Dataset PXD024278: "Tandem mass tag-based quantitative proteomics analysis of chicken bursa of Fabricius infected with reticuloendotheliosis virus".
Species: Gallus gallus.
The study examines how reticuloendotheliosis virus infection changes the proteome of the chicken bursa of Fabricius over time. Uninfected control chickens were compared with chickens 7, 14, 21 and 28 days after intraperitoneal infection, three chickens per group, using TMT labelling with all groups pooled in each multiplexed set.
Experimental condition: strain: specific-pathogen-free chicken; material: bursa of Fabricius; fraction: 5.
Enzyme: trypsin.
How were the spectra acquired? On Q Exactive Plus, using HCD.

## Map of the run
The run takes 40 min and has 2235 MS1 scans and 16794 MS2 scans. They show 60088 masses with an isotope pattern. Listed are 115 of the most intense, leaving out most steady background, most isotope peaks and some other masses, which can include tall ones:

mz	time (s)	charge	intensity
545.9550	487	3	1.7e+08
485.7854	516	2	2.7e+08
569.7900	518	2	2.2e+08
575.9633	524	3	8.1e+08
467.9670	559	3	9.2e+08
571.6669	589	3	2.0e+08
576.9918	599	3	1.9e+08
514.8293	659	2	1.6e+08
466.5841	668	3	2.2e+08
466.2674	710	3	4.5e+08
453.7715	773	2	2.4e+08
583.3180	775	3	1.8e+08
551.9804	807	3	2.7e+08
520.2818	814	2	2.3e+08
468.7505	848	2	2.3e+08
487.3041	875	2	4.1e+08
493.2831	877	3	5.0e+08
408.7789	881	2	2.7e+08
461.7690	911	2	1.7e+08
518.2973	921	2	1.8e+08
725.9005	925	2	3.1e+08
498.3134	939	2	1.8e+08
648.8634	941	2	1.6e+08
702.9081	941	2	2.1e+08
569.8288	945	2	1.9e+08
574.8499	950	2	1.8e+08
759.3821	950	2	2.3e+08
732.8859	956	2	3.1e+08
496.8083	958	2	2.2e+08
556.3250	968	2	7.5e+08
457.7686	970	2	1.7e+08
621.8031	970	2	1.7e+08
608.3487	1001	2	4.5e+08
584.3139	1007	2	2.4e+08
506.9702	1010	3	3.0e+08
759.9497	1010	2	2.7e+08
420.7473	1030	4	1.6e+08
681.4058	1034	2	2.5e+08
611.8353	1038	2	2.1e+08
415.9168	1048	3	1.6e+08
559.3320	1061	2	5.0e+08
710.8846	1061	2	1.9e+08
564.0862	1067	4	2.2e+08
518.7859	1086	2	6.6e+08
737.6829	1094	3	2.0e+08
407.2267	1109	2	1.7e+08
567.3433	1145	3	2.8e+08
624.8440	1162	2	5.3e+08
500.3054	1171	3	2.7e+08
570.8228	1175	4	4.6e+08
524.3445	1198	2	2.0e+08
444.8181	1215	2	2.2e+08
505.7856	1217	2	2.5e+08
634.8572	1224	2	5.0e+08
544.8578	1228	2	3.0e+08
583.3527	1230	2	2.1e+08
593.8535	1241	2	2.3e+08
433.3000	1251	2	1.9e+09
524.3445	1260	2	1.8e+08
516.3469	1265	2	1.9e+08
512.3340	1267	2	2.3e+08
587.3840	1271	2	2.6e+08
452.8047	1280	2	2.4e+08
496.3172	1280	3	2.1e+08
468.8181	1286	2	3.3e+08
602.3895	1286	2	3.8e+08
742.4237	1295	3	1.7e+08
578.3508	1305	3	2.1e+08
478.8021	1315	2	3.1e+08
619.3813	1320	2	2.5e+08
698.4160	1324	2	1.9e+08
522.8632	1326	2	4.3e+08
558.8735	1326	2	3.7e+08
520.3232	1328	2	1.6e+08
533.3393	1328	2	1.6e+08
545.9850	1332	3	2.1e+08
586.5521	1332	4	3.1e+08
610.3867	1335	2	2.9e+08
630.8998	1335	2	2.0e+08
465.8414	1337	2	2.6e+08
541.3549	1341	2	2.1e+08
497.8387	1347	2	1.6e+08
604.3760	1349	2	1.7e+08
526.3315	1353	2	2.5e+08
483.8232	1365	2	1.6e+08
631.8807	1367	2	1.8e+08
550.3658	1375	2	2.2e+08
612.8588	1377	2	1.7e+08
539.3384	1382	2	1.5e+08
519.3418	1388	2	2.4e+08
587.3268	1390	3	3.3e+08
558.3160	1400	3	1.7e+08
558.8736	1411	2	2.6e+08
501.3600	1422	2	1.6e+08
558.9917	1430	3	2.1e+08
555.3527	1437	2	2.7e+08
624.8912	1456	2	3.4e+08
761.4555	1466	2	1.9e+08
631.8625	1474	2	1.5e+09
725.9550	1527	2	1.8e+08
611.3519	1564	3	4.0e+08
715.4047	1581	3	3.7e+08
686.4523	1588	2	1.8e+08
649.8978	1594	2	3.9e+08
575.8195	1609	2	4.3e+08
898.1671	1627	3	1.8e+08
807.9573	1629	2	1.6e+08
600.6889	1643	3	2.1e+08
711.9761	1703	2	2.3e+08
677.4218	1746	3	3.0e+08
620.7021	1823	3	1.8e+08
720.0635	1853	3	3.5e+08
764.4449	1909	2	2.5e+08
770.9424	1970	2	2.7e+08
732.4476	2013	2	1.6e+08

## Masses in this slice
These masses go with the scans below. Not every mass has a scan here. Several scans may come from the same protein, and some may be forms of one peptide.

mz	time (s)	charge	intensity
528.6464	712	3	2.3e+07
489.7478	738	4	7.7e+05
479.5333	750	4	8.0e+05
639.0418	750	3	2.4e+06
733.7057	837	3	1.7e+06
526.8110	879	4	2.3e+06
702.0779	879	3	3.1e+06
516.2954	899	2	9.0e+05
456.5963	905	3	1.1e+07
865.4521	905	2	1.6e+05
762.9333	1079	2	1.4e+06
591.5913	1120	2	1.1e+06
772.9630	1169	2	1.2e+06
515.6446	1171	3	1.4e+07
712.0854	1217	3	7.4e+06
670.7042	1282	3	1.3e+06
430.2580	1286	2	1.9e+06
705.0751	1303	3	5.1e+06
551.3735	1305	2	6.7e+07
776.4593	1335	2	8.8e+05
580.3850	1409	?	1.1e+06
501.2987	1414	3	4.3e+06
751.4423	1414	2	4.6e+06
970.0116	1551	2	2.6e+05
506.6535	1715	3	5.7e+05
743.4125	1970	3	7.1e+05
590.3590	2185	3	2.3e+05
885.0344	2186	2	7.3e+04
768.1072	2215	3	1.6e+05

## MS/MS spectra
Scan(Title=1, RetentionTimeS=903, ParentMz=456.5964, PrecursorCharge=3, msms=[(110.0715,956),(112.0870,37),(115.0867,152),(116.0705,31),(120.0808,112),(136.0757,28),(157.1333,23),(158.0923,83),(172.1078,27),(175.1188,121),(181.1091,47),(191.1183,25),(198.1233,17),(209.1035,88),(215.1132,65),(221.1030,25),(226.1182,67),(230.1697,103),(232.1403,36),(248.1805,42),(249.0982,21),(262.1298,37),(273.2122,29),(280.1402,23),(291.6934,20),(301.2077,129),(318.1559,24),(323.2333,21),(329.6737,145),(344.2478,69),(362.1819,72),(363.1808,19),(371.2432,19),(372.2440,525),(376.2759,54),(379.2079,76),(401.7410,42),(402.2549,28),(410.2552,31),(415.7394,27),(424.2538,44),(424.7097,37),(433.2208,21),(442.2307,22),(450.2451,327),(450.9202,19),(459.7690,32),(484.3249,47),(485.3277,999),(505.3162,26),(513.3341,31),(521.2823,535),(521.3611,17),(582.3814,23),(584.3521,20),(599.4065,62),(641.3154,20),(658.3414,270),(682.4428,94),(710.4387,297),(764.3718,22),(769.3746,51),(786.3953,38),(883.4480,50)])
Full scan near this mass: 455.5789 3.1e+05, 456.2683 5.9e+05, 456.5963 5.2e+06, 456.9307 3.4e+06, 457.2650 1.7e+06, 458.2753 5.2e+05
Rank 1: [TMT6plex]-AALPQHAAFGR
Certainty: 0.99
Peak labels:
mz,ion
175.1188,y1
232.1403,y2
379.2079,y3
450.2451,y4
521.2823,y5
658.3414,y6
329.6737,y6(2+)
786.3953,y7
883.4480,y8
442.2307,y8(2+)
301.2077,b1
372.2440,b2
485.3277,b3
582.3814,b4
710.4387,b5
424.2538,b6(2+)
459.7690,b7(2+)
158.0923,y1-NH3
215.1132,y2-NH3
362.1819,y3-NH3
433.2208,y4-NH3
641.3154,y6-NH3
769.3746,y7-NH3
415.7394,b6-NH3(2+)
273.2122,a1
344.2478,a2
682.4428,a5
450.9202,p-NH3(3+)
181.1091,int(HA-CO)
198.1233,int(PQ-CO)
209.1035,int(HA)
226.1182,int(PQ)
280.1402,int(HAA)
110.0715,imm. H
112.0870,imm. R-NH3
120.0808,imm. F
230.1697,cleaved tag

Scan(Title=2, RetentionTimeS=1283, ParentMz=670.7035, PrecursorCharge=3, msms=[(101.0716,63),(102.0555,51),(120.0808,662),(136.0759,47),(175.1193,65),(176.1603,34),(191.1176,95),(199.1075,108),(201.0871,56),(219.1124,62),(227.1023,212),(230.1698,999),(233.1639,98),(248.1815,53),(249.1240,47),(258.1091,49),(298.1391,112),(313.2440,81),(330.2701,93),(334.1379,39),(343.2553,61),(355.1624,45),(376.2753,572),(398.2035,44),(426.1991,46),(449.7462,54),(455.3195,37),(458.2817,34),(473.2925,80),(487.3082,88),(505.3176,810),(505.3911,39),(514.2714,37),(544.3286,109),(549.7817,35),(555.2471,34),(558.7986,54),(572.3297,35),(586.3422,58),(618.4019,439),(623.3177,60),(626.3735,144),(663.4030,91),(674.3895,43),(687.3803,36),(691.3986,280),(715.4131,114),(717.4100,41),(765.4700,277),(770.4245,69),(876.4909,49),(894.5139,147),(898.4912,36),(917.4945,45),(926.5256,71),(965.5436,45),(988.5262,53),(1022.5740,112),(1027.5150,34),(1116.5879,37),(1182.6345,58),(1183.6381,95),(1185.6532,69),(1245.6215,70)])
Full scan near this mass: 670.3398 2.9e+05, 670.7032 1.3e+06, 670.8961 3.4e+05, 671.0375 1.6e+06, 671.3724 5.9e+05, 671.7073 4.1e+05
Rank 1: FADK[TMT6plex]PEAGAEFIEK[TMT6plex]
Certainty: 0.99
Peak labels:
mz,ion
376.2753,y1
505.3176,y2
618.4019,y3
765.4700,y4
894.5139,y5
965.5436,y6
1022.5740,y7
219.1124,b2
334.1379,b3
691.3986,b4
917.4945,b6
988.5262,b7
1116.5879,b9
558.7986,b9(2+)
1245.6215,b10
623.3177,b10(2+)
487.3082,y2-H2O
876.4909,y5-H2O
514.2714,b8-H2O(2+)
191.1176,a2
663.4030,a4
199.1075,int(PE-CO)
201.0871,int(EA)
227.1023,int(PE)
258.1091,int(EAG)
298.1391,int(PEA)
355.1624,int(PEAG)
426.1991,int(PEAGA)
455.3195,int(K[TMT6plex]P)
473.2925,int(DK[TMT6plex])
544.3286,int(ADK[TMT6plex])
102.0555,imm. E
120.0808,imm. F
230.1698,cleaved tag

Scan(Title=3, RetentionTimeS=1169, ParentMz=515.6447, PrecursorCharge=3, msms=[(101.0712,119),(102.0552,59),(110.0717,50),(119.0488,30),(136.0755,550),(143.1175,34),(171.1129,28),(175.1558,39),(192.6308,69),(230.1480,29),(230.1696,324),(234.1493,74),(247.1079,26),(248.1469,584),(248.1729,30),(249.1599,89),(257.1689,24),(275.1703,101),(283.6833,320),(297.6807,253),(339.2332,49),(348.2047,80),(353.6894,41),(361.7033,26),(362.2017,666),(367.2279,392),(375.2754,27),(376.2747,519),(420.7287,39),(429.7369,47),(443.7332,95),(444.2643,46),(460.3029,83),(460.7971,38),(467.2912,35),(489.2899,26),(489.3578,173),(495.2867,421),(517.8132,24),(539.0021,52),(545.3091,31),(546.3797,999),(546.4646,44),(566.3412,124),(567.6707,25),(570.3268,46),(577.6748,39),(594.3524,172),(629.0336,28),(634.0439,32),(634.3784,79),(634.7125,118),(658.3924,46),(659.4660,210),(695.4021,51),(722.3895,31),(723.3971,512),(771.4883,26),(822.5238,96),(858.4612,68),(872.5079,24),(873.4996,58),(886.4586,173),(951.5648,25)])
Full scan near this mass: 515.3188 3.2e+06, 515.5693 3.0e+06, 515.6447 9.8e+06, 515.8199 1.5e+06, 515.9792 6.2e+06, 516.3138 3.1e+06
Rank 1: [TMT6plex]-HQVEYLGLK[TMT6plex]
Certainty: 0.99
Peak labels:
mz,ion
376.2747,y1
489.3578,y2
546.3797,y3
659.4660,y4
822.5238,y5
951.5648,y6
367.2279,b1
495.2867,b2
248.1469,b2(2+)
594.3524,b3
297.6807,b3(2+)
723.3971,b4
362.2017,b4(2+)
886.4586,b5
443.7332,b5(2+)
353.6894,b4-NH3(2+)
339.2332,a1
467.2912,a2
695.4021,a4
858.4612,a5
143.1175,int(LG-CO)
171.1129,int(LG)
101.0712,imm. Q
102.0552,imm. E
110.0717,imm. H
136.0755,imm. Y
230.1696,cleaved tag

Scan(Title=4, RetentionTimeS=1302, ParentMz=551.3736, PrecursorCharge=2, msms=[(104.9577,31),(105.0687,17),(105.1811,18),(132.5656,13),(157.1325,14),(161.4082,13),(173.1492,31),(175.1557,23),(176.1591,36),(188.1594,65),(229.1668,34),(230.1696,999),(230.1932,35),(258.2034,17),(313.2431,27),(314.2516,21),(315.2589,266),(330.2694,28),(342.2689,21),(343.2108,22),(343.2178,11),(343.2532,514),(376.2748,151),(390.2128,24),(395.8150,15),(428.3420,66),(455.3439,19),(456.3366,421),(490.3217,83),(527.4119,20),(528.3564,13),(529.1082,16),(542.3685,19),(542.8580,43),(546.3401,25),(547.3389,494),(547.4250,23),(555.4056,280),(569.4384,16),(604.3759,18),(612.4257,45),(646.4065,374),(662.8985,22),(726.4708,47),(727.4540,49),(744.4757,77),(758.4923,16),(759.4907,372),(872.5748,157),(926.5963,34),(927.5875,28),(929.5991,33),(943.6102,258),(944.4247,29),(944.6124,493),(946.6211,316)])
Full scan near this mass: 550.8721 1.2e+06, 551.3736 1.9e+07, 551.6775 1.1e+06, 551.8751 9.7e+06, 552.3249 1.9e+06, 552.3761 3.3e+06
Rank 1: [TMT6plex]-LLAAGAK[TMT6plex]
Certainty: 0.60
Runners-up: another sequence or form, probability 0.40
Peak labels:
mz,ion
376.2748,y1
646.4065,y5
759.4907,y6
343.2532,b1
456.3366,b2
726.4708,b6
315.2589,a1
428.3420,a2
542.3685,p-H2O(2+)
542.8580,p-NH3(2+)
230.1696,cleaved tag

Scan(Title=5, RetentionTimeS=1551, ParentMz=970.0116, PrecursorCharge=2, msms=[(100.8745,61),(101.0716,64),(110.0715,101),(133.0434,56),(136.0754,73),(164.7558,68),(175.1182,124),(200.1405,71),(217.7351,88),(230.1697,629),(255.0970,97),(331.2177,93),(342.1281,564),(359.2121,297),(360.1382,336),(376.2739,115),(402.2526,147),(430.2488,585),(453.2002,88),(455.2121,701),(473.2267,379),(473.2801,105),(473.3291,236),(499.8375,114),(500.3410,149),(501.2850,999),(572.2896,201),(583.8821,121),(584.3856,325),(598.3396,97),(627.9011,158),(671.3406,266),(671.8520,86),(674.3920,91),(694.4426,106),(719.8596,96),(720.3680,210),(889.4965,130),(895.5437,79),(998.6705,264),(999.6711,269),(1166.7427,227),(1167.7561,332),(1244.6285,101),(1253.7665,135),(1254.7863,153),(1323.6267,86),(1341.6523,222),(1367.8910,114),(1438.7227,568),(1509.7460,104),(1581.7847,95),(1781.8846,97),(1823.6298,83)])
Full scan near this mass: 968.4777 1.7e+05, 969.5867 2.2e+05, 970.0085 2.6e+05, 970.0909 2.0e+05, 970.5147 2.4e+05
Rank 1: [TMT6plex]-EAAPPPEEC[Carbamidomethyl]LQLLSR
Certainty: 0.95
Peak labels:
mz,ion
175.1182,y1
889.4965,y7
1244.6285,y10
671.3406,y11(2+)
1438.7227,y12
719.8596,y12(2+)
1509.7460,y13
359.2121,b1
430.2488,b2
501.2850,b3
598.3396,b4
1323.6267,b10
331.2177,a1
402.2526,a2
101.0716,imm. Q
133.0434,imm. C(cam)
230.1697,cleaved tag

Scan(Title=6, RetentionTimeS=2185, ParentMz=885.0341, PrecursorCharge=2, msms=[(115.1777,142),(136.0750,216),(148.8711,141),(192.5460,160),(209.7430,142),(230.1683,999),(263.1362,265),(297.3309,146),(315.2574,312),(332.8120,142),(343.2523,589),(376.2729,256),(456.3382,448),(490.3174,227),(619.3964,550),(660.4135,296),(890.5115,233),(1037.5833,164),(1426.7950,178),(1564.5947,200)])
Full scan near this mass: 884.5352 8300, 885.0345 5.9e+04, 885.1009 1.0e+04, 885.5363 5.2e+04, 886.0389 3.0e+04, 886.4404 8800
Rank 1: [TMT6plex]-LIYLFTEGINK[TMT6plex]
Certainty: 0.99
Peak labels:
mz,ion
376.2729,y1
490.3174,y2
660.4135,y4
890.5115,y6
1037.5833,y7
1426.7950,y10
343.2523,b1
456.3382,b2
619.3964,b3
315.2574,a1
136.0750,imm. Y
230.1683,cleaved tag

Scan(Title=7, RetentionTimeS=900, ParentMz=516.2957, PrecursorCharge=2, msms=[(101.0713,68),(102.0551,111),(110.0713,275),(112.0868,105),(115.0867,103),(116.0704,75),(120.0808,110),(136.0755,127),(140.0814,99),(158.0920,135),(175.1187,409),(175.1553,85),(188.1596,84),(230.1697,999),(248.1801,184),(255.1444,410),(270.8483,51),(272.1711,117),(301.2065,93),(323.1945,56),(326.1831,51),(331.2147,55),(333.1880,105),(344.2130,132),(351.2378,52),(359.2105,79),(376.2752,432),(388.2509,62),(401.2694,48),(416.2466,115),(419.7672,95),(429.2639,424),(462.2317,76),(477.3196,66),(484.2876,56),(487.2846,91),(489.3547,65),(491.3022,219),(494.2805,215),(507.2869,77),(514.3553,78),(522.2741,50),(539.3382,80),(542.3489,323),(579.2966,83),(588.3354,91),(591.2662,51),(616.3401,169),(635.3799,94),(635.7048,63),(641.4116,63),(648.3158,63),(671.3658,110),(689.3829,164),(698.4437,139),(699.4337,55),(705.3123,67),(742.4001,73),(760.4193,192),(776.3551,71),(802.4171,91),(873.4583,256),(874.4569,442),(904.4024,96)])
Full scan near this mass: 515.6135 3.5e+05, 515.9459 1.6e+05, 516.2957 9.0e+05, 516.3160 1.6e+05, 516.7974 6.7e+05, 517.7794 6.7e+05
Rank 1: [TMT6plex]-WATTAPR
Certainty: 0.99
Peak labels:
mz,ion
175.1187,y1
272.1711,y2
616.3401,y6
416.2466,b1
487.2846,b2
588.3354,b3
689.3829,b4
760.4193,b5
158.0920,y1-NH3
255.1444,y2-NH3
326.1831,y3-NH3
671.3658,b4-H2O
742.4001,b5-H2O
388.2509,a1
507.2869,p-H2O(2+)
112.0868,imm. R-NH3
230.1697,cleaved tag

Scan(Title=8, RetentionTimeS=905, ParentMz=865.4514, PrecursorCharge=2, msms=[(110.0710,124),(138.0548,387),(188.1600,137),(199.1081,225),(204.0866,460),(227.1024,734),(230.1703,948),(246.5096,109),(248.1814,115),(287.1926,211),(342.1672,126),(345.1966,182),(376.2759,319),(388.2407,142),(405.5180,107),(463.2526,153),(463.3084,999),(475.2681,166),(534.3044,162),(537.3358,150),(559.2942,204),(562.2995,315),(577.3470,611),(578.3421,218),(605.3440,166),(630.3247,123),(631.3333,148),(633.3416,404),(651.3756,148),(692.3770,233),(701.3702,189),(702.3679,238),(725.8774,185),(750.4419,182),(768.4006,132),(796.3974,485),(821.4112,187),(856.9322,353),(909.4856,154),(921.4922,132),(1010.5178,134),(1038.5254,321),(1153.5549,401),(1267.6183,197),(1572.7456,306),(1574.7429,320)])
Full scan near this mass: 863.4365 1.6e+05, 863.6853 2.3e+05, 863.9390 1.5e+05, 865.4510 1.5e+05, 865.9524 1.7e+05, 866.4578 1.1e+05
Rank 1: [TMT6plex]-GTSSAYLEN[Deamidated]NSK[TMT6plex]
Certainty: 0.95
Peak labels:
mz,ion
376.2759,y1
463.3084,y2
577.3470,y3
692.3770,y4
821.4112,y5
287.1926,b1
388.2407,b2
475.2681,b3
562.2995,b4
633.3416,b5
796.3974,b6
909.4856,b7
1038.5254,b8
1153.5549,b9
1267.6183,b10
534.3044,a4
605.3440,a5
856.9322,p-NH3(2+)
230.1703,cleaved tag

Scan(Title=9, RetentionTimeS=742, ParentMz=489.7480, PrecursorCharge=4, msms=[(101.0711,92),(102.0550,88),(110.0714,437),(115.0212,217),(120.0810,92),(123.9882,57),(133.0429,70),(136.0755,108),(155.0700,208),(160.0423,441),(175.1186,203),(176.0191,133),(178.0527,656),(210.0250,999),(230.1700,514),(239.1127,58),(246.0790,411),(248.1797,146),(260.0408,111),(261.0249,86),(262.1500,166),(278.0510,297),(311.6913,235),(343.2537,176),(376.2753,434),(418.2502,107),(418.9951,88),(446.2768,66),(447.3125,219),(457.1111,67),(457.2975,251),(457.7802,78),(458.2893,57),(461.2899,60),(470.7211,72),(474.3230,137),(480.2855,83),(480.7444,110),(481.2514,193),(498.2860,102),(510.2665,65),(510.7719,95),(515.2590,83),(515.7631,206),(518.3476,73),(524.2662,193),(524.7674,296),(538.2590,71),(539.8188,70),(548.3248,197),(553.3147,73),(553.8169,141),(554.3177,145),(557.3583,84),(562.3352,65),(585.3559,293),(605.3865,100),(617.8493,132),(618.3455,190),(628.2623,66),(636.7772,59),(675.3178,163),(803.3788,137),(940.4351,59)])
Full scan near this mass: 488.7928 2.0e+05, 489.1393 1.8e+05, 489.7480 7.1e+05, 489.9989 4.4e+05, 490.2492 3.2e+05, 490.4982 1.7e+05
Rank 1: [TMT6plex]-LNQVC[Carbamidomethyl]ATHQHFESR
Certainty: 0.99
Peak labels:
mz,ion
175.1186,y1
262.1500,y2
538.2590,y4
675.3178,y5
803.3788,y6
940.4351,y7
470.7211,y7(2+)
636.7772,y10(2+)
343.2537,b1
457.2975,b2
585.3559,b3
628.2623,y10-NH3(2+)
557.3583,a3
101.0711,imm. Q
102.0550,imm. E
110.0714,imm. H
120.0810,imm. F
133.0429,imm. C(cam)
230.1700,cleaved tag

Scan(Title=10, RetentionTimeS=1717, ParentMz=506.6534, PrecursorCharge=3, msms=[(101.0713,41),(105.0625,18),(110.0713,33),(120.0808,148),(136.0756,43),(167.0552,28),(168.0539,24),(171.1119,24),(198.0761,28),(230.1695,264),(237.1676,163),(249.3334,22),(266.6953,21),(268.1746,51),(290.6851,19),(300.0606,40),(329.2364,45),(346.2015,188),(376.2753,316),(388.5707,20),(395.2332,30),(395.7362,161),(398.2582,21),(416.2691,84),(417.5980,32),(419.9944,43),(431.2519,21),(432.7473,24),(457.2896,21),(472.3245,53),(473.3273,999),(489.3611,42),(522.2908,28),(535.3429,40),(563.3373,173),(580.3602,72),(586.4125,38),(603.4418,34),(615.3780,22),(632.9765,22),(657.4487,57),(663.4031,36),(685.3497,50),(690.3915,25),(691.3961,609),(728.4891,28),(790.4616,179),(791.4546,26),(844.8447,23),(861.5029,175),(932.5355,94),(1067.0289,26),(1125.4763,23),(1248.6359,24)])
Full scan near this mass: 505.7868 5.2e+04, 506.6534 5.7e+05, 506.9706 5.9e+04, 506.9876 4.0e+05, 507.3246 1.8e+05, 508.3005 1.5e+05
Rank 1: [TMT6plex]-VSFQVAALPK[TMT6plex]
Certainty: 0.99
Peak labels:
mz,ion
376.2753,y1
473.3273,y2
237.1676,y2(2+)
586.4125,y3
657.4487,y4
728.4891,y5
329.2364,b1
416.2691,b2
563.3373,b3
691.3961,b4
790.4616,b5
861.5029,b6
932.5355,b7
398.2582,b2-H2O
535.3429,a3
663.4031,a4
171.1119,int(VA)
101.0713,imm. Q
120.0808,imm. F
230.1695,cleaved tag

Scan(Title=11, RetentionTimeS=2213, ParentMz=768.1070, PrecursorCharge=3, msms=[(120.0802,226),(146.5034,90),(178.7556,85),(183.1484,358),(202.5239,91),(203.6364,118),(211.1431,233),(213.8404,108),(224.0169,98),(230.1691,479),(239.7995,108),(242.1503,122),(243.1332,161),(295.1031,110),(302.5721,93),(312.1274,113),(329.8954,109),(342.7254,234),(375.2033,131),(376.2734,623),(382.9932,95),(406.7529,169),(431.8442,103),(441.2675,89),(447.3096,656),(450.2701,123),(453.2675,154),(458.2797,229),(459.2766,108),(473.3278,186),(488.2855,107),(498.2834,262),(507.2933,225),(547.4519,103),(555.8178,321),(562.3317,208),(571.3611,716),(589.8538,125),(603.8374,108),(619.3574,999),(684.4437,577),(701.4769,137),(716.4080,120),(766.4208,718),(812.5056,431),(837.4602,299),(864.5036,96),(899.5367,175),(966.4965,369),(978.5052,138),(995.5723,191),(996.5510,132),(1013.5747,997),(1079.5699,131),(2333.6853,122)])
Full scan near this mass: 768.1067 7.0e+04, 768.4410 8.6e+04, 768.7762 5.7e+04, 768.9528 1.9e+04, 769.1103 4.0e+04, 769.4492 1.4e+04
Rank 1: [TMT6plex]-DIILQSNPLLEAFGN[Deamidated]AK[TMT6plex]
Certainty: 0.99
Peak labels:
mz,ion
376.2734,y1
447.3096,y2
562.3317,y3
619.3574,y4
766.4208,y5
837.4602,y6
966.4965,y7
458.2797,b2
571.3611,b3
684.4437,b4
812.5056,b5
899.5367,b6
1013.5747,b7
375.2033,y5-NH3(2+)
995.5723,b7-H2O
996.5510,b7-NH3
183.1484,int(PL-CO)
211.1431,int(PL)
242.1503,int(LQ)
243.1332,int(LE)
453.2675,int(PLLE)
120.0802,imm. F
230.1691,cleaved tag

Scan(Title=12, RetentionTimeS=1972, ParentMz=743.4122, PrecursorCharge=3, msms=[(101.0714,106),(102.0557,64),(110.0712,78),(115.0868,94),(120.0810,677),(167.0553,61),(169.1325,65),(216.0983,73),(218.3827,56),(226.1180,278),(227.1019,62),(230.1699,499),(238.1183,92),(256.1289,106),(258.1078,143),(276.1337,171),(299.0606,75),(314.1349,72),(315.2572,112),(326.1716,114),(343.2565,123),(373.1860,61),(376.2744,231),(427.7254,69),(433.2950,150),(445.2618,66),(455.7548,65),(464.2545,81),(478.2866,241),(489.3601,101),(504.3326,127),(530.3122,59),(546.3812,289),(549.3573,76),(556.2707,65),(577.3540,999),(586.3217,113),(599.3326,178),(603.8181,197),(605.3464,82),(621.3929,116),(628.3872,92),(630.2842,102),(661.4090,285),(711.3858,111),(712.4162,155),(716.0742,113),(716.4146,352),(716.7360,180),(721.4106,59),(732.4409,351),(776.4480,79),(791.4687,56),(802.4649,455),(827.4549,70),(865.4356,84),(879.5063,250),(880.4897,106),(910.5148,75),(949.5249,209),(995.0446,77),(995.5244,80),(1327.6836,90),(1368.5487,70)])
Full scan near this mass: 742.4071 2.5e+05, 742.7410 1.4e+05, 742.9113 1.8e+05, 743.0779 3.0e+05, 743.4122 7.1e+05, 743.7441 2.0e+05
Rank 1: no confident match

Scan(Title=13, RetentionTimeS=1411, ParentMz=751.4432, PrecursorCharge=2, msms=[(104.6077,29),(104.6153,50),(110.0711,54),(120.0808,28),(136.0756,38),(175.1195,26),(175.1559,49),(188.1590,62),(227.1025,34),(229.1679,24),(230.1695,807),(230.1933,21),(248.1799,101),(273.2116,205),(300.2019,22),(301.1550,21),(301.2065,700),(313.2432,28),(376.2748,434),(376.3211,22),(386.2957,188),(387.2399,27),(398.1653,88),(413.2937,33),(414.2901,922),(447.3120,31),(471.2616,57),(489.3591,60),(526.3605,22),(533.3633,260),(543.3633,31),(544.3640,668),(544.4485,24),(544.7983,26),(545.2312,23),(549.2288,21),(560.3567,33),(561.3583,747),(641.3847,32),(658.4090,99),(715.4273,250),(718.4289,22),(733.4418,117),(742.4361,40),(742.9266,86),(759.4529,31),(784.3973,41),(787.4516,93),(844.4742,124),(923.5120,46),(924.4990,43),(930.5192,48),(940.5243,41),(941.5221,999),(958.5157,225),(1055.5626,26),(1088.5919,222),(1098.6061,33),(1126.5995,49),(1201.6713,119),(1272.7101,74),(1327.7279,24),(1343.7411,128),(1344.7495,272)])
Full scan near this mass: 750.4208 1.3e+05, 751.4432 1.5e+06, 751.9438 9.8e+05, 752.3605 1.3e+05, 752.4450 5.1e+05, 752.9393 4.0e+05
Rank 1: [TMT6plex]-ALFPEGNPAK[TMT6plex]
Certainty: 0.99
Peak labels:
mz,ion
376.2748,y1
447.3120,y2
544.3640,y3
715.4273,y5
941.5221,y7
471.2616,y7(2+)
1088.5919,y8
544.7983,y8(2+)
1201.6713,y9
301.2065,b1
414.2901,b2
561.3583,b3
658.4090,b4
787.4516,b5
844.4742,b6
958.5157,b7
1055.5626,b8
1126.5995,b9
641.3847,y4-NH3
923.5120,y7-H2O
924.4990,y7-NH3
273.2116,a1
386.2957,a2
533.3633,a3
759.4529,a5
930.5192,a7
1098.6061,a9
742.4361,p-H2O(2+)
742.9266,p-NH3(2+)
227.1025,int(PE)
398.1653,int(PEGN)
120.0808,imm. F
230.1695,cleaved tag

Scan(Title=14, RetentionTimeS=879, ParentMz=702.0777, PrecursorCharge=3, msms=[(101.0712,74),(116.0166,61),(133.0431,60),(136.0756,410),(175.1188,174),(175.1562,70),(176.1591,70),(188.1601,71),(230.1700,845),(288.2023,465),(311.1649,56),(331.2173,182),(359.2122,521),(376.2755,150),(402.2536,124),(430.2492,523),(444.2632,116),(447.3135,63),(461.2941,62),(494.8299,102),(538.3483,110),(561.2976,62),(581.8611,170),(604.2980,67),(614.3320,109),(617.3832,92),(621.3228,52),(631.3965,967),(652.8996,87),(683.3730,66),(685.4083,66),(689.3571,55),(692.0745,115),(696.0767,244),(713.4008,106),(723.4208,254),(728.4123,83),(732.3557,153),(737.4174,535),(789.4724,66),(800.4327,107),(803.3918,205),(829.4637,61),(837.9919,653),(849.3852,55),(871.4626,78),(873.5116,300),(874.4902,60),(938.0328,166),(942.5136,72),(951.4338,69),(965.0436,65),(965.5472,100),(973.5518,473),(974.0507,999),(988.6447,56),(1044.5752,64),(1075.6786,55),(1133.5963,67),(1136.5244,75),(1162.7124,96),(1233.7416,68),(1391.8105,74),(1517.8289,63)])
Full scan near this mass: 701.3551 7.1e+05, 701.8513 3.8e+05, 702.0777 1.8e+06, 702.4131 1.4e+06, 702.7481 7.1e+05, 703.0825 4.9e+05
Rank 1: [TMT6plex]-EAPSVSAASSK[TMT6plex]PSAK[TMT6plex]
Certainty: 0.99
Peak labels:
mz,ion
376.2755,y1
447.3135,y2
631.3965,y4
988.6447,y5
494.8299,y5(2+)
1075.6786,y6
538.3483,y6(2+)
1162.7124,y7
581.8611,y7(2+)
1233.7416,y8
617.3832,y8(2+)
652.8996,y9(2+)
1391.8105,y10
789.4724,y12(2+)
837.9919,y13(2+)
873.5116,y14(2+)
359.2122,b1
430.2492,b2
614.3320,b4
713.4008,b5
800.4327,b6
871.4626,b7
942.5136,b8
737.4174,b11(2+)
829.4637,b13(2+)
728.4123,b11-H2O(2+)
331.2173,a1
402.2536,a2
685.4083,a5
696.0767,p-H2O(3+)
230.1700,cleaved tag
Probable co-eluting peptide: [TMT6plex]-VDC[Carbamidomethyl]QAYGQTC[Carbamidomethyl]QSADIR, 3+, precursor 700.99. Ions: y1 175.1188, y2 288.2023, b2 444.2632, y5 561.2976, b3 604.2980, y6 689.3571, b4 732.3557, b5 803.3918, y7 849.3852

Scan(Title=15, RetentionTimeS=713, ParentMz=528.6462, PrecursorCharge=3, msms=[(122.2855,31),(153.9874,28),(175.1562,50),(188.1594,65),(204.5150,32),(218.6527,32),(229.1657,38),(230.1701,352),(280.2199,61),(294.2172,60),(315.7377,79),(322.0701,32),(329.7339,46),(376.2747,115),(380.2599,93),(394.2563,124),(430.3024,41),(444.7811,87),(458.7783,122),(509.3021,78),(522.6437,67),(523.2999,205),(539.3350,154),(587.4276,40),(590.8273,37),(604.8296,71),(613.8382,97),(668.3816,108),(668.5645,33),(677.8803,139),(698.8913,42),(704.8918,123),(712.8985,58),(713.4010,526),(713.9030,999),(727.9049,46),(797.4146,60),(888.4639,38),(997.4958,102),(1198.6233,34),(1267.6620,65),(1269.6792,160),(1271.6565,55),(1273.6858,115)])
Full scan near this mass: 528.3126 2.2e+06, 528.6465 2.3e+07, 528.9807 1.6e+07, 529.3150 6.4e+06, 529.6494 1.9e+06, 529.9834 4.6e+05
Rank 1: [TMT6plex]-K[TMT6plex]AEEEYK[TMT6plex]
Certainty: 0.99
Peak labels:
mz,ion
376.2747,y1
539.3350,y2
668.3816,y3
797.4146,y4
997.4958,y6
587.4276,b1
294.2172,b1(2+)
329.7339,b2(2+)
394.2563,b3(2+)
458.7783,b4(2+)
523.2999,b5(2+)
604.8296,b6(2+)
522.6437,p-H2O(3+)
230.1701,cleaved tag

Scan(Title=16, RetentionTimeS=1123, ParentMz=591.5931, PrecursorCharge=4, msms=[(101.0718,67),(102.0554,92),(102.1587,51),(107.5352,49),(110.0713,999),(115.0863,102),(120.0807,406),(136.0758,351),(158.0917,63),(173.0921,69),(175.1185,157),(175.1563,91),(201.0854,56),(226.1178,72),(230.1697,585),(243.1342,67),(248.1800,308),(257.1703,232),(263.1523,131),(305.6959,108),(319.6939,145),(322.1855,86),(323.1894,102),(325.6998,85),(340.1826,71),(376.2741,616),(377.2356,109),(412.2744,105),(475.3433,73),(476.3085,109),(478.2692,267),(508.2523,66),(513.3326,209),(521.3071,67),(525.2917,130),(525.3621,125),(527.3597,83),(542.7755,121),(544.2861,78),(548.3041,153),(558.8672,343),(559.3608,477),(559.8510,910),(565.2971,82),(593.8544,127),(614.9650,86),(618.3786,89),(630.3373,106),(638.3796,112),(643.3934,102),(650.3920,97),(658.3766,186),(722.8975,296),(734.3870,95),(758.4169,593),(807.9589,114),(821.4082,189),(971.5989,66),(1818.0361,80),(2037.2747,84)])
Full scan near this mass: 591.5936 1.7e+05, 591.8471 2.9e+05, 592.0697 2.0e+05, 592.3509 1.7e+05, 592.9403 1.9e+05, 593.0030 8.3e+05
Rank 1: [TMT6plex]-K[TMT6plex]EELEVEEAVVHHK[TMT6plex]
Certainty: 0.98
Peak labels:
mz,ion
376.2741,y1
513.3326,y2
257.1703,y2(2+)
650.3920,y3
325.6998,y3(2+)
593.8544,b6(2+)
658.3766,b7(2+)
722.8975,b8(2+)
758.4169,b9(2+)
102.0554,imm. E
110.0713,imm. H
230.1697,cleaved tag

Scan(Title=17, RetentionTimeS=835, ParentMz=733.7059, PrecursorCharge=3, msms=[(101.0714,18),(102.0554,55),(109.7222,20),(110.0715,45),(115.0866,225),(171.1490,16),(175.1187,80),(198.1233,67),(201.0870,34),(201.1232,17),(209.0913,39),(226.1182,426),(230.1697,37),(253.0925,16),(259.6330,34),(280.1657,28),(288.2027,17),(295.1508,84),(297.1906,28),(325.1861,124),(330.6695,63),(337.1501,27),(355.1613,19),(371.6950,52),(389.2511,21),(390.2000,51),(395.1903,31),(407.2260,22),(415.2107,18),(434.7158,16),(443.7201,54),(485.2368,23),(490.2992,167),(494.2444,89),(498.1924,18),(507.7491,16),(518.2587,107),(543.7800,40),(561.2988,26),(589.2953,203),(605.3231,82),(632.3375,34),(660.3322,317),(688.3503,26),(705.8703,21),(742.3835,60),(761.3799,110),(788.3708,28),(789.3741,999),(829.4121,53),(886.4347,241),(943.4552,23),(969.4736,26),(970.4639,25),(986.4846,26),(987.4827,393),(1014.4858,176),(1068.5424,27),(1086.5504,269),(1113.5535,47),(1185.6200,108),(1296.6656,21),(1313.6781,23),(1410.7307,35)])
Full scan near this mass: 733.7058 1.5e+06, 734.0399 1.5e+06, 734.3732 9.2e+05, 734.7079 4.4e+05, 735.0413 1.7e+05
Rank 1: [TMT6plex]-C[Carbamidomethyl]QAAEPQVVTGSHDTTIR
Certainty: 0.99
Peak labels:
mz,ion
175.1187,y1
288.2027,y2
389.2511,y3
490.2992,y4
605.3231,y5
742.3835,y6
371.6950,y6(2+)
829.4121,y7
415.2107,y7(2+)
443.7201,y8(2+)
987.4827,y9
494.2444,y9(2+)
1086.5504,y10
543.7800,y10(2+)
1185.6200,y11
1410.7307,y13
705.8703,y13(2+)
390.2000,b1
518.2587,b2
589.2953,b3
660.3322,b4
789.3741,b5
886.4347,b6
1014.4858,b7
1113.5535,b8
1313.6781,b10
434.7158,y8-H2O(2+)
969.4736,y9-H2O
970.4639,y9-NH3
485.2368,y9-H2O(2+)
1068.5424,y10-H2O
761.3799,y14-H2O(2+)
561.2988,a3
632.3375,a4
986.4846,a7
198.1233,int(PQ-CO)
201.0870,int(AE)
201.1232,int(VT)
226.1182,int(PQ)
253.0925,int(HD)
325.1861,int(PQV)
337.1501,int(EPQ-H2O)
355.1613,int(EPQ)
101.0714,imm. Q
102.0554,imm. E
110.0715,imm. H
230.1697,cleaved tag

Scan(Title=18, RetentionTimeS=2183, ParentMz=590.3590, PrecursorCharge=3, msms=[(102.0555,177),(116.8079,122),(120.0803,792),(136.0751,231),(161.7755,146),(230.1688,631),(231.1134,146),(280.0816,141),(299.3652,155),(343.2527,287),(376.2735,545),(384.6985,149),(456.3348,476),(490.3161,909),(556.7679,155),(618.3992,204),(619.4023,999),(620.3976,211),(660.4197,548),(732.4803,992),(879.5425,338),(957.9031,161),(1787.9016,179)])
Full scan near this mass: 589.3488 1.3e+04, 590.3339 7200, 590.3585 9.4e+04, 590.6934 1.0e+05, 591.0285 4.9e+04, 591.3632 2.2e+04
Same neutral mass as scan 6, at another charge and at about the same time. Shared peaks include that scan's b1, b2, b3, y1, y2 and y4.
Rank 1: [TMT6plex]-LIYLFTEGINK[TMT6plex]
Certainty: 0.99
Peak labels:
mz,ion
376.2735,y1
490.3161,y2
660.4197,y4
343.2527,b1
456.3348,b2
619.4023,b3
732.4803,b4
879.5425,b5
102.0555,imm. E
120.0803,imm. F
136.0751,imm. Y
230.1688,cleaved tag

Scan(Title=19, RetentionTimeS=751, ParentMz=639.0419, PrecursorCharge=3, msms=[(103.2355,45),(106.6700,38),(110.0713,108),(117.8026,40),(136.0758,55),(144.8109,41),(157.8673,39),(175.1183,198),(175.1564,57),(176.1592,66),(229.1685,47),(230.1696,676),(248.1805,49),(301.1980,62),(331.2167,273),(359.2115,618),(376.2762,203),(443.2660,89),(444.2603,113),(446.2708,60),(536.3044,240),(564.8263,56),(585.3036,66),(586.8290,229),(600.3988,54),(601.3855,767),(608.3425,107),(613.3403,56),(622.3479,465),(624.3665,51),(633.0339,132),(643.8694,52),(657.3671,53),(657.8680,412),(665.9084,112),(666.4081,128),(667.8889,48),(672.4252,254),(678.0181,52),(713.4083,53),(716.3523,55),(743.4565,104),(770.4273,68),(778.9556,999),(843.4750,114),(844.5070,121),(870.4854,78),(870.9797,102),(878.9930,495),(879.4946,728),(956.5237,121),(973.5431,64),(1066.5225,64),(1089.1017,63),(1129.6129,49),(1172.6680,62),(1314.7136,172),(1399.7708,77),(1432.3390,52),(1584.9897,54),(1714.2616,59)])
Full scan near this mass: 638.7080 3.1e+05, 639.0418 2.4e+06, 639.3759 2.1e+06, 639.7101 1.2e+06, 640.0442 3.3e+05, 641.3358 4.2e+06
Rank 1: [TMT6plex]-EPEK[TMT6plex]ETAAPQK[TMT6plex]
Certainty: 0.99
Peak labels:
mz,ion
376.2762,y1
601.3855,y3
301.1980,y3(2+)
672.4252,y4
743.4565,y5
844.5070,y6
973.5431,y7
665.9084,y8(2+)
778.9556,y10(2+)
359.2115,b1
585.3036,b3
536.3044,b5(2+)
1172.6680,b6
586.8290,b6(2+)
622.3479,b7(2+)
1314.7136,b8
657.8680,b8(2+)
770.4273,b10(2+)
956.5237,y7-NH3
613.3403,b7-H2O(2+)
331.2167,a1
633.0339,p-H2O(3+)
230.1696,cleaved tag
666.4081,y8(2+) isotope

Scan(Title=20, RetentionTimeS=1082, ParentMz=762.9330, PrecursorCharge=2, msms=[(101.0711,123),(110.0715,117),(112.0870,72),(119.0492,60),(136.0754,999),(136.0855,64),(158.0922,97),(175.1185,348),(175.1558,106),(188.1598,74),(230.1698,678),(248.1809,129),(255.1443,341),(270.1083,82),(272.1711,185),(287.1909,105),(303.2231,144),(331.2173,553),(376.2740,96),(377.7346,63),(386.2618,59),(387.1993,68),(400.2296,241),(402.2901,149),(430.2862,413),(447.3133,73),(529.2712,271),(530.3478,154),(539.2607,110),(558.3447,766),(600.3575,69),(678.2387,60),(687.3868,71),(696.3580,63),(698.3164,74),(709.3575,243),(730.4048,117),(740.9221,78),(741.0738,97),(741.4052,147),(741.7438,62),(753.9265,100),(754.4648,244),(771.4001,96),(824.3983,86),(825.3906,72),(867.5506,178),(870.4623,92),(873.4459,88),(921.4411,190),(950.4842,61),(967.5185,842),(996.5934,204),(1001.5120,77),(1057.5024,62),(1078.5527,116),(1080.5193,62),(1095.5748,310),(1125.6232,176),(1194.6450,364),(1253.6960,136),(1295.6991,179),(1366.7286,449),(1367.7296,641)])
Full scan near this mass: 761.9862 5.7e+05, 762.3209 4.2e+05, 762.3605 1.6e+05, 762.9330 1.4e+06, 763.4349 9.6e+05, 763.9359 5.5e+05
Rank 1: unknown

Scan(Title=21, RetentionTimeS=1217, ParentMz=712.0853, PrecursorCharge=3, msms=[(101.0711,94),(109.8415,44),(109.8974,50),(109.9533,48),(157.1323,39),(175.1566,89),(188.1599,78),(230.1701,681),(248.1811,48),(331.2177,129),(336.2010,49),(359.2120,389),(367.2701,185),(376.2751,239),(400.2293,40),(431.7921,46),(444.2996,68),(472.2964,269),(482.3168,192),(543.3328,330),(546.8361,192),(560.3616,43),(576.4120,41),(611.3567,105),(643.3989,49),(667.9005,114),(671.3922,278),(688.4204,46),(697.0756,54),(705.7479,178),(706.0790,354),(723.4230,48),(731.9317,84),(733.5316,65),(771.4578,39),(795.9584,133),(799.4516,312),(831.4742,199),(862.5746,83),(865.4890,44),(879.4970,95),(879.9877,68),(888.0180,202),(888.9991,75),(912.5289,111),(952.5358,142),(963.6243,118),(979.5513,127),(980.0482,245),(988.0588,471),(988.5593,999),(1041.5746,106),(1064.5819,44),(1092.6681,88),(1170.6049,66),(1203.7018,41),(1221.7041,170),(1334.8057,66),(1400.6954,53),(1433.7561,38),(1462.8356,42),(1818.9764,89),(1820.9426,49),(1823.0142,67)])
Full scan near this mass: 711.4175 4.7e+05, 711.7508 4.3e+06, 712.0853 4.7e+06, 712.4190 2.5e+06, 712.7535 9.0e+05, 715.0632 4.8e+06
Rank 1: [TMT6plex]-ELAQQIEETEK[TMT6plex]K[TMT6plex] at M+1
Certainty: 0.99
Peak labels:
mz,ion
376.2751,y1
733.5316,y2
367.2701,y2(2+)
862.5746,y3
431.7921,y3(2+)
963.6243,y4
482.3168,y4(2+)
1092.6681,y5
546.8361,y5(2+)
1221.7041,y6
611.3567,y6(2+)
1334.8057,y7
667.9005,y7(2+)
1462.8356,y8
731.9317,y8(2+)
795.9584,y9(2+)
831.4742,y10(2+)
888.0180,y11(2+)
359.2120,b1
472.2964,b2
543.3328,b3
671.3922,b4
799.4516,b5
912.5289,b6
1041.5746,b7
1170.6049,b8
1400.6954,b10
879.4970,b11(2+)
1203.7018,y6-H2O
723.4230,y8-NH3(2+)
331.2177,a1
444.2996,a2
643.3989,a4
771.4578,a5
705.7479,p-H2O(3+)
706.0790,p-NH3(3+)
101.0711,imm. Q
230.1701,cleaved tag

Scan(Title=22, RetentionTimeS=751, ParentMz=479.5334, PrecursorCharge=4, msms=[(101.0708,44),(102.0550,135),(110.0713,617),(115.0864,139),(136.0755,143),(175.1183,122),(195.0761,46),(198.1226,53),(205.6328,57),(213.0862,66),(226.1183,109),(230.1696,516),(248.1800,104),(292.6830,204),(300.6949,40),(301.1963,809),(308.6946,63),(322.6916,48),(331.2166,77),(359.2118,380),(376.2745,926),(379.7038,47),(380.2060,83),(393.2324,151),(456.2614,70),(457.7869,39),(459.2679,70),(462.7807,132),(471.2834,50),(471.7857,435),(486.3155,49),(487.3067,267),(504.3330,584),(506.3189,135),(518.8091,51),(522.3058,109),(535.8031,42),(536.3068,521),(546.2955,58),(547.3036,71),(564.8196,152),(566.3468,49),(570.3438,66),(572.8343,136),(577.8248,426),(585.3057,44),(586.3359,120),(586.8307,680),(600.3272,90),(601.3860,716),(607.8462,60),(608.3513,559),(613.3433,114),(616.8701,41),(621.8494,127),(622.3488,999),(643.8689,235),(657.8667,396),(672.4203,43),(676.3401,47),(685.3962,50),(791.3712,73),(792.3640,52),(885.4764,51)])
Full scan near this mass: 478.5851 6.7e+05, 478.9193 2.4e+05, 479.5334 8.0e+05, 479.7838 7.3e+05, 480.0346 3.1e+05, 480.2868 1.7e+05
The same neutral mass as scan 19, in a different charge state and at about the same time. Shared peaks include that scan's b5(2+), b6(2+), b7(2+), b8(2+), y1, y3, y3(2+) and y4.
Rank 1: [TMT6plex]-EPEK[TMT6plex]ETAAPQK[TMT6plex]
Certainty: 0.99
Peak labels:
mz,ion
376.2745,y1
504.3330,y2
601.3860,y3
301.1963,y3(2+)
672.4203,y4
359.2118,b1
456.2614,b2
585.3057,b3
471.7857,b4(2+)
536.3068,b5(2+)
586.8307,b6(2+)
622.3488,b7(2+)
657.8667,b8(2+)
487.3067,y2-NH3
292.6830,y3-NH3(2+)
462.7807,b4-H2O(2+)
577.8248,b6-H2O(2+)
613.3433,b7-H2O(2+)
331.2166,a1
198.1226,int(PQ-CO)
226.1183,int(PQ)
101.0708,imm. Q
102.0550,imm. E
230.1696,cleaved tag

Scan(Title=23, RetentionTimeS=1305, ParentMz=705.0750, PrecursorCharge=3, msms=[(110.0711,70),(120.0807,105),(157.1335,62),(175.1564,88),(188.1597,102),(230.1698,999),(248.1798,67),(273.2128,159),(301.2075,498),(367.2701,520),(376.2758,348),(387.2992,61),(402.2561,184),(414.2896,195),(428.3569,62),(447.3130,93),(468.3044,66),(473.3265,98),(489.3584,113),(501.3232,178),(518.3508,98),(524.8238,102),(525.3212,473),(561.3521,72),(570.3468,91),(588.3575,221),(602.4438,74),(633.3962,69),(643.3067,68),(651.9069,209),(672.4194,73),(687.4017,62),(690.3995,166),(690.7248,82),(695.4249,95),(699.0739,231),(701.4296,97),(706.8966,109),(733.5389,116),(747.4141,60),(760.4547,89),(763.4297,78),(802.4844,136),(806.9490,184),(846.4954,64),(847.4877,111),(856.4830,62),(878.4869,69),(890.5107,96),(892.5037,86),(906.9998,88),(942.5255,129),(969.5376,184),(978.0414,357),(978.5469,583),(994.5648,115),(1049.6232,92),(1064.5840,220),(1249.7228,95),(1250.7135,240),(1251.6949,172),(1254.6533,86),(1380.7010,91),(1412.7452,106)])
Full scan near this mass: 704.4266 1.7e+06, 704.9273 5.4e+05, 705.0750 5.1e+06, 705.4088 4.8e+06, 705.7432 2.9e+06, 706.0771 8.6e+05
Rank 1: [TMT6plex]-ATVSITFDNSDK[TMT6plex]K[TMT6plex]
Certainty: 0.99
Peak labels:
mz,ion
376.2758,y1
733.5389,y2
367.2701,y2(2+)
468.3044,y4(2+)
1049.6232,y5
525.3212,y5(2+)
706.8966,y8(2+)
763.4297,y9(2+)
806.9490,y10(2+)
856.4830,y11(2+)
906.9998,y12(2+)
301.2075,b1
402.2561,b2
501.3232,b3
588.3575,b4
701.4296,b5
802.4844,b6
1064.5840,b8
1380.7010,b11
847.4877,y11-H2O(2+)
570.3468,b4-H2O
273.2128,a1
473.3265,a3
699.0739,p-H2O(3+)
120.0807,imm. F
230.1698,cleaved tag

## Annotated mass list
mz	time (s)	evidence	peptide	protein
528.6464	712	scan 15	[TMT6plex]-K[TMT6plex]AEEEYK[TMT6plex]	SMC2
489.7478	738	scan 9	[TMT6plex]-LNQVC[Carbamidomethyl]ATHQHFESR	MYO1B
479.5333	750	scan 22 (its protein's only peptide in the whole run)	[TMT6plex]-EPEK[TMT6plex]ETAAPQK[TMT6plex]	CCDC137 (rests on one peptide)
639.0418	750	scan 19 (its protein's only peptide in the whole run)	[TMT6plex]-EPEK[TMT6plex]ETAAPQK[TMT6plex]	CCDC137 (rests on one peptide)
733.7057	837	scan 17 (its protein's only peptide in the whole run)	[TMT6plex]-C[Carbamidomethyl]QAAEPQVVTGSHDTTIR	PLRG1 (rests on one peptide)
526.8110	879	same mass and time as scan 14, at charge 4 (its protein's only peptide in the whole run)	[TMT6plex]-EAPSVSAASSK[TMT6plex]PSAK[TMT6plex]	POLD3 (rests on one peptide)
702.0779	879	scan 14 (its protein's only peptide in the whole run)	[TMT6plex]-EAPSVSAASSK[TMT6plex]PSAK[TMT6plex]	POLD3 (rests on one peptide)
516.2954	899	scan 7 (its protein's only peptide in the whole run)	[TMT6plex]-WATTAPR	NSUN4 (rests on one peptide)
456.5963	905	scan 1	[TMT6plex]-AALPQHAAFGR	NUP88
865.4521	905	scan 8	[TMT6plex]-GTSSAYLEN[Deamidated]NSK[TMT6plex]	UBE3A
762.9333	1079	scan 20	no label	-
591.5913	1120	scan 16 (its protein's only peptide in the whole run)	[TMT6plex]-K[TMT6plex]EELEVEEAVVHHK[TMT6plex]	WDR91 (rests on one peptide)
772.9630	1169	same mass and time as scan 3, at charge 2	[TMT6plex]-HQVEYLGLK[TMT6plex]	MYO1F
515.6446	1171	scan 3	[TMT6plex]-HQVEYLGLK[TMT6plex]	MYO1F
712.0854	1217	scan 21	[TMT6plex]-ELAQQIEETEK[TMT6plex]K[TMT6plex] at M+1	SMC2
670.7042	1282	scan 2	FADK[TMT6plex]PEAGAEFIEK[TMT6plex]	HADH
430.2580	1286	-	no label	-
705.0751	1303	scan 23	[TMT6plex]-ATVSITFDNSDK[TMT6plex]K[TMT6plex]	SMC2
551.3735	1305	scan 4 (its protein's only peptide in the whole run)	[TMT6plex]-LLAAGAK[TMT6plex] (uncertain)	GNB1L, if the peptide is right (rests on one peptide)
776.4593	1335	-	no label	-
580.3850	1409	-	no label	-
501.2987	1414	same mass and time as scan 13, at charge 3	[TMT6plex]-ALFPEGNPAK[TMT6plex]	MYO1B
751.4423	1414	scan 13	[TMT6plex]-ALFPEGNPAK[TMT6plex]	MYO1B
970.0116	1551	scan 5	[TMT6plex]-EAAPPPEEC[Carbamidomethyl]LQLLSR	NUP88
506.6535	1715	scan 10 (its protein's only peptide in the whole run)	[TMT6plex]-VSFQVAALPK[TMT6plex]	RIDA (rests on one peptide)
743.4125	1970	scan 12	no label	-
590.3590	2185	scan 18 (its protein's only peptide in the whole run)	[TMT6plex]-LIYLFTEGINK[TMT6plex]	STAB1 (rests on one peptide)
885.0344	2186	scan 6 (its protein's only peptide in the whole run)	[TMT6plex]-LIYLFTEGINK[TMT6plex]	STAB1 (rests on one peptide)
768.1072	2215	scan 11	[TMT6plex]-DIILQSNPLLEAFGN[Deamidated]AK[TMT6plex]	MYO1F

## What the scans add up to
- Scans 1 and 5: 2 peptides of Nucleoporin 88 (NUP88, A0A8V1AL56). These scans cover residues 13-23 and 534-548 of its 722 residues.
- Scans 3 and 11: 2 peptides of Myosin IF (MYO1F, A0A8V1A9E3). These scans cover residues 152-168 and 613-621 of its 1109 residues.
- Scans 9 and 13: 2 peptides of Unconventional myosin-Ib (MYO1B, A0A8V0YUG2). These scans cover residues 479-492 and 552-561 of its 1136 residues.
- Scans 15, 21 and 23: 3 peptides of Structural maintenance of chromosomes protein 2 (SMC2, Q90988). These scans cover residues 77-89, 276-287 and 768-774 of its 1189 residues.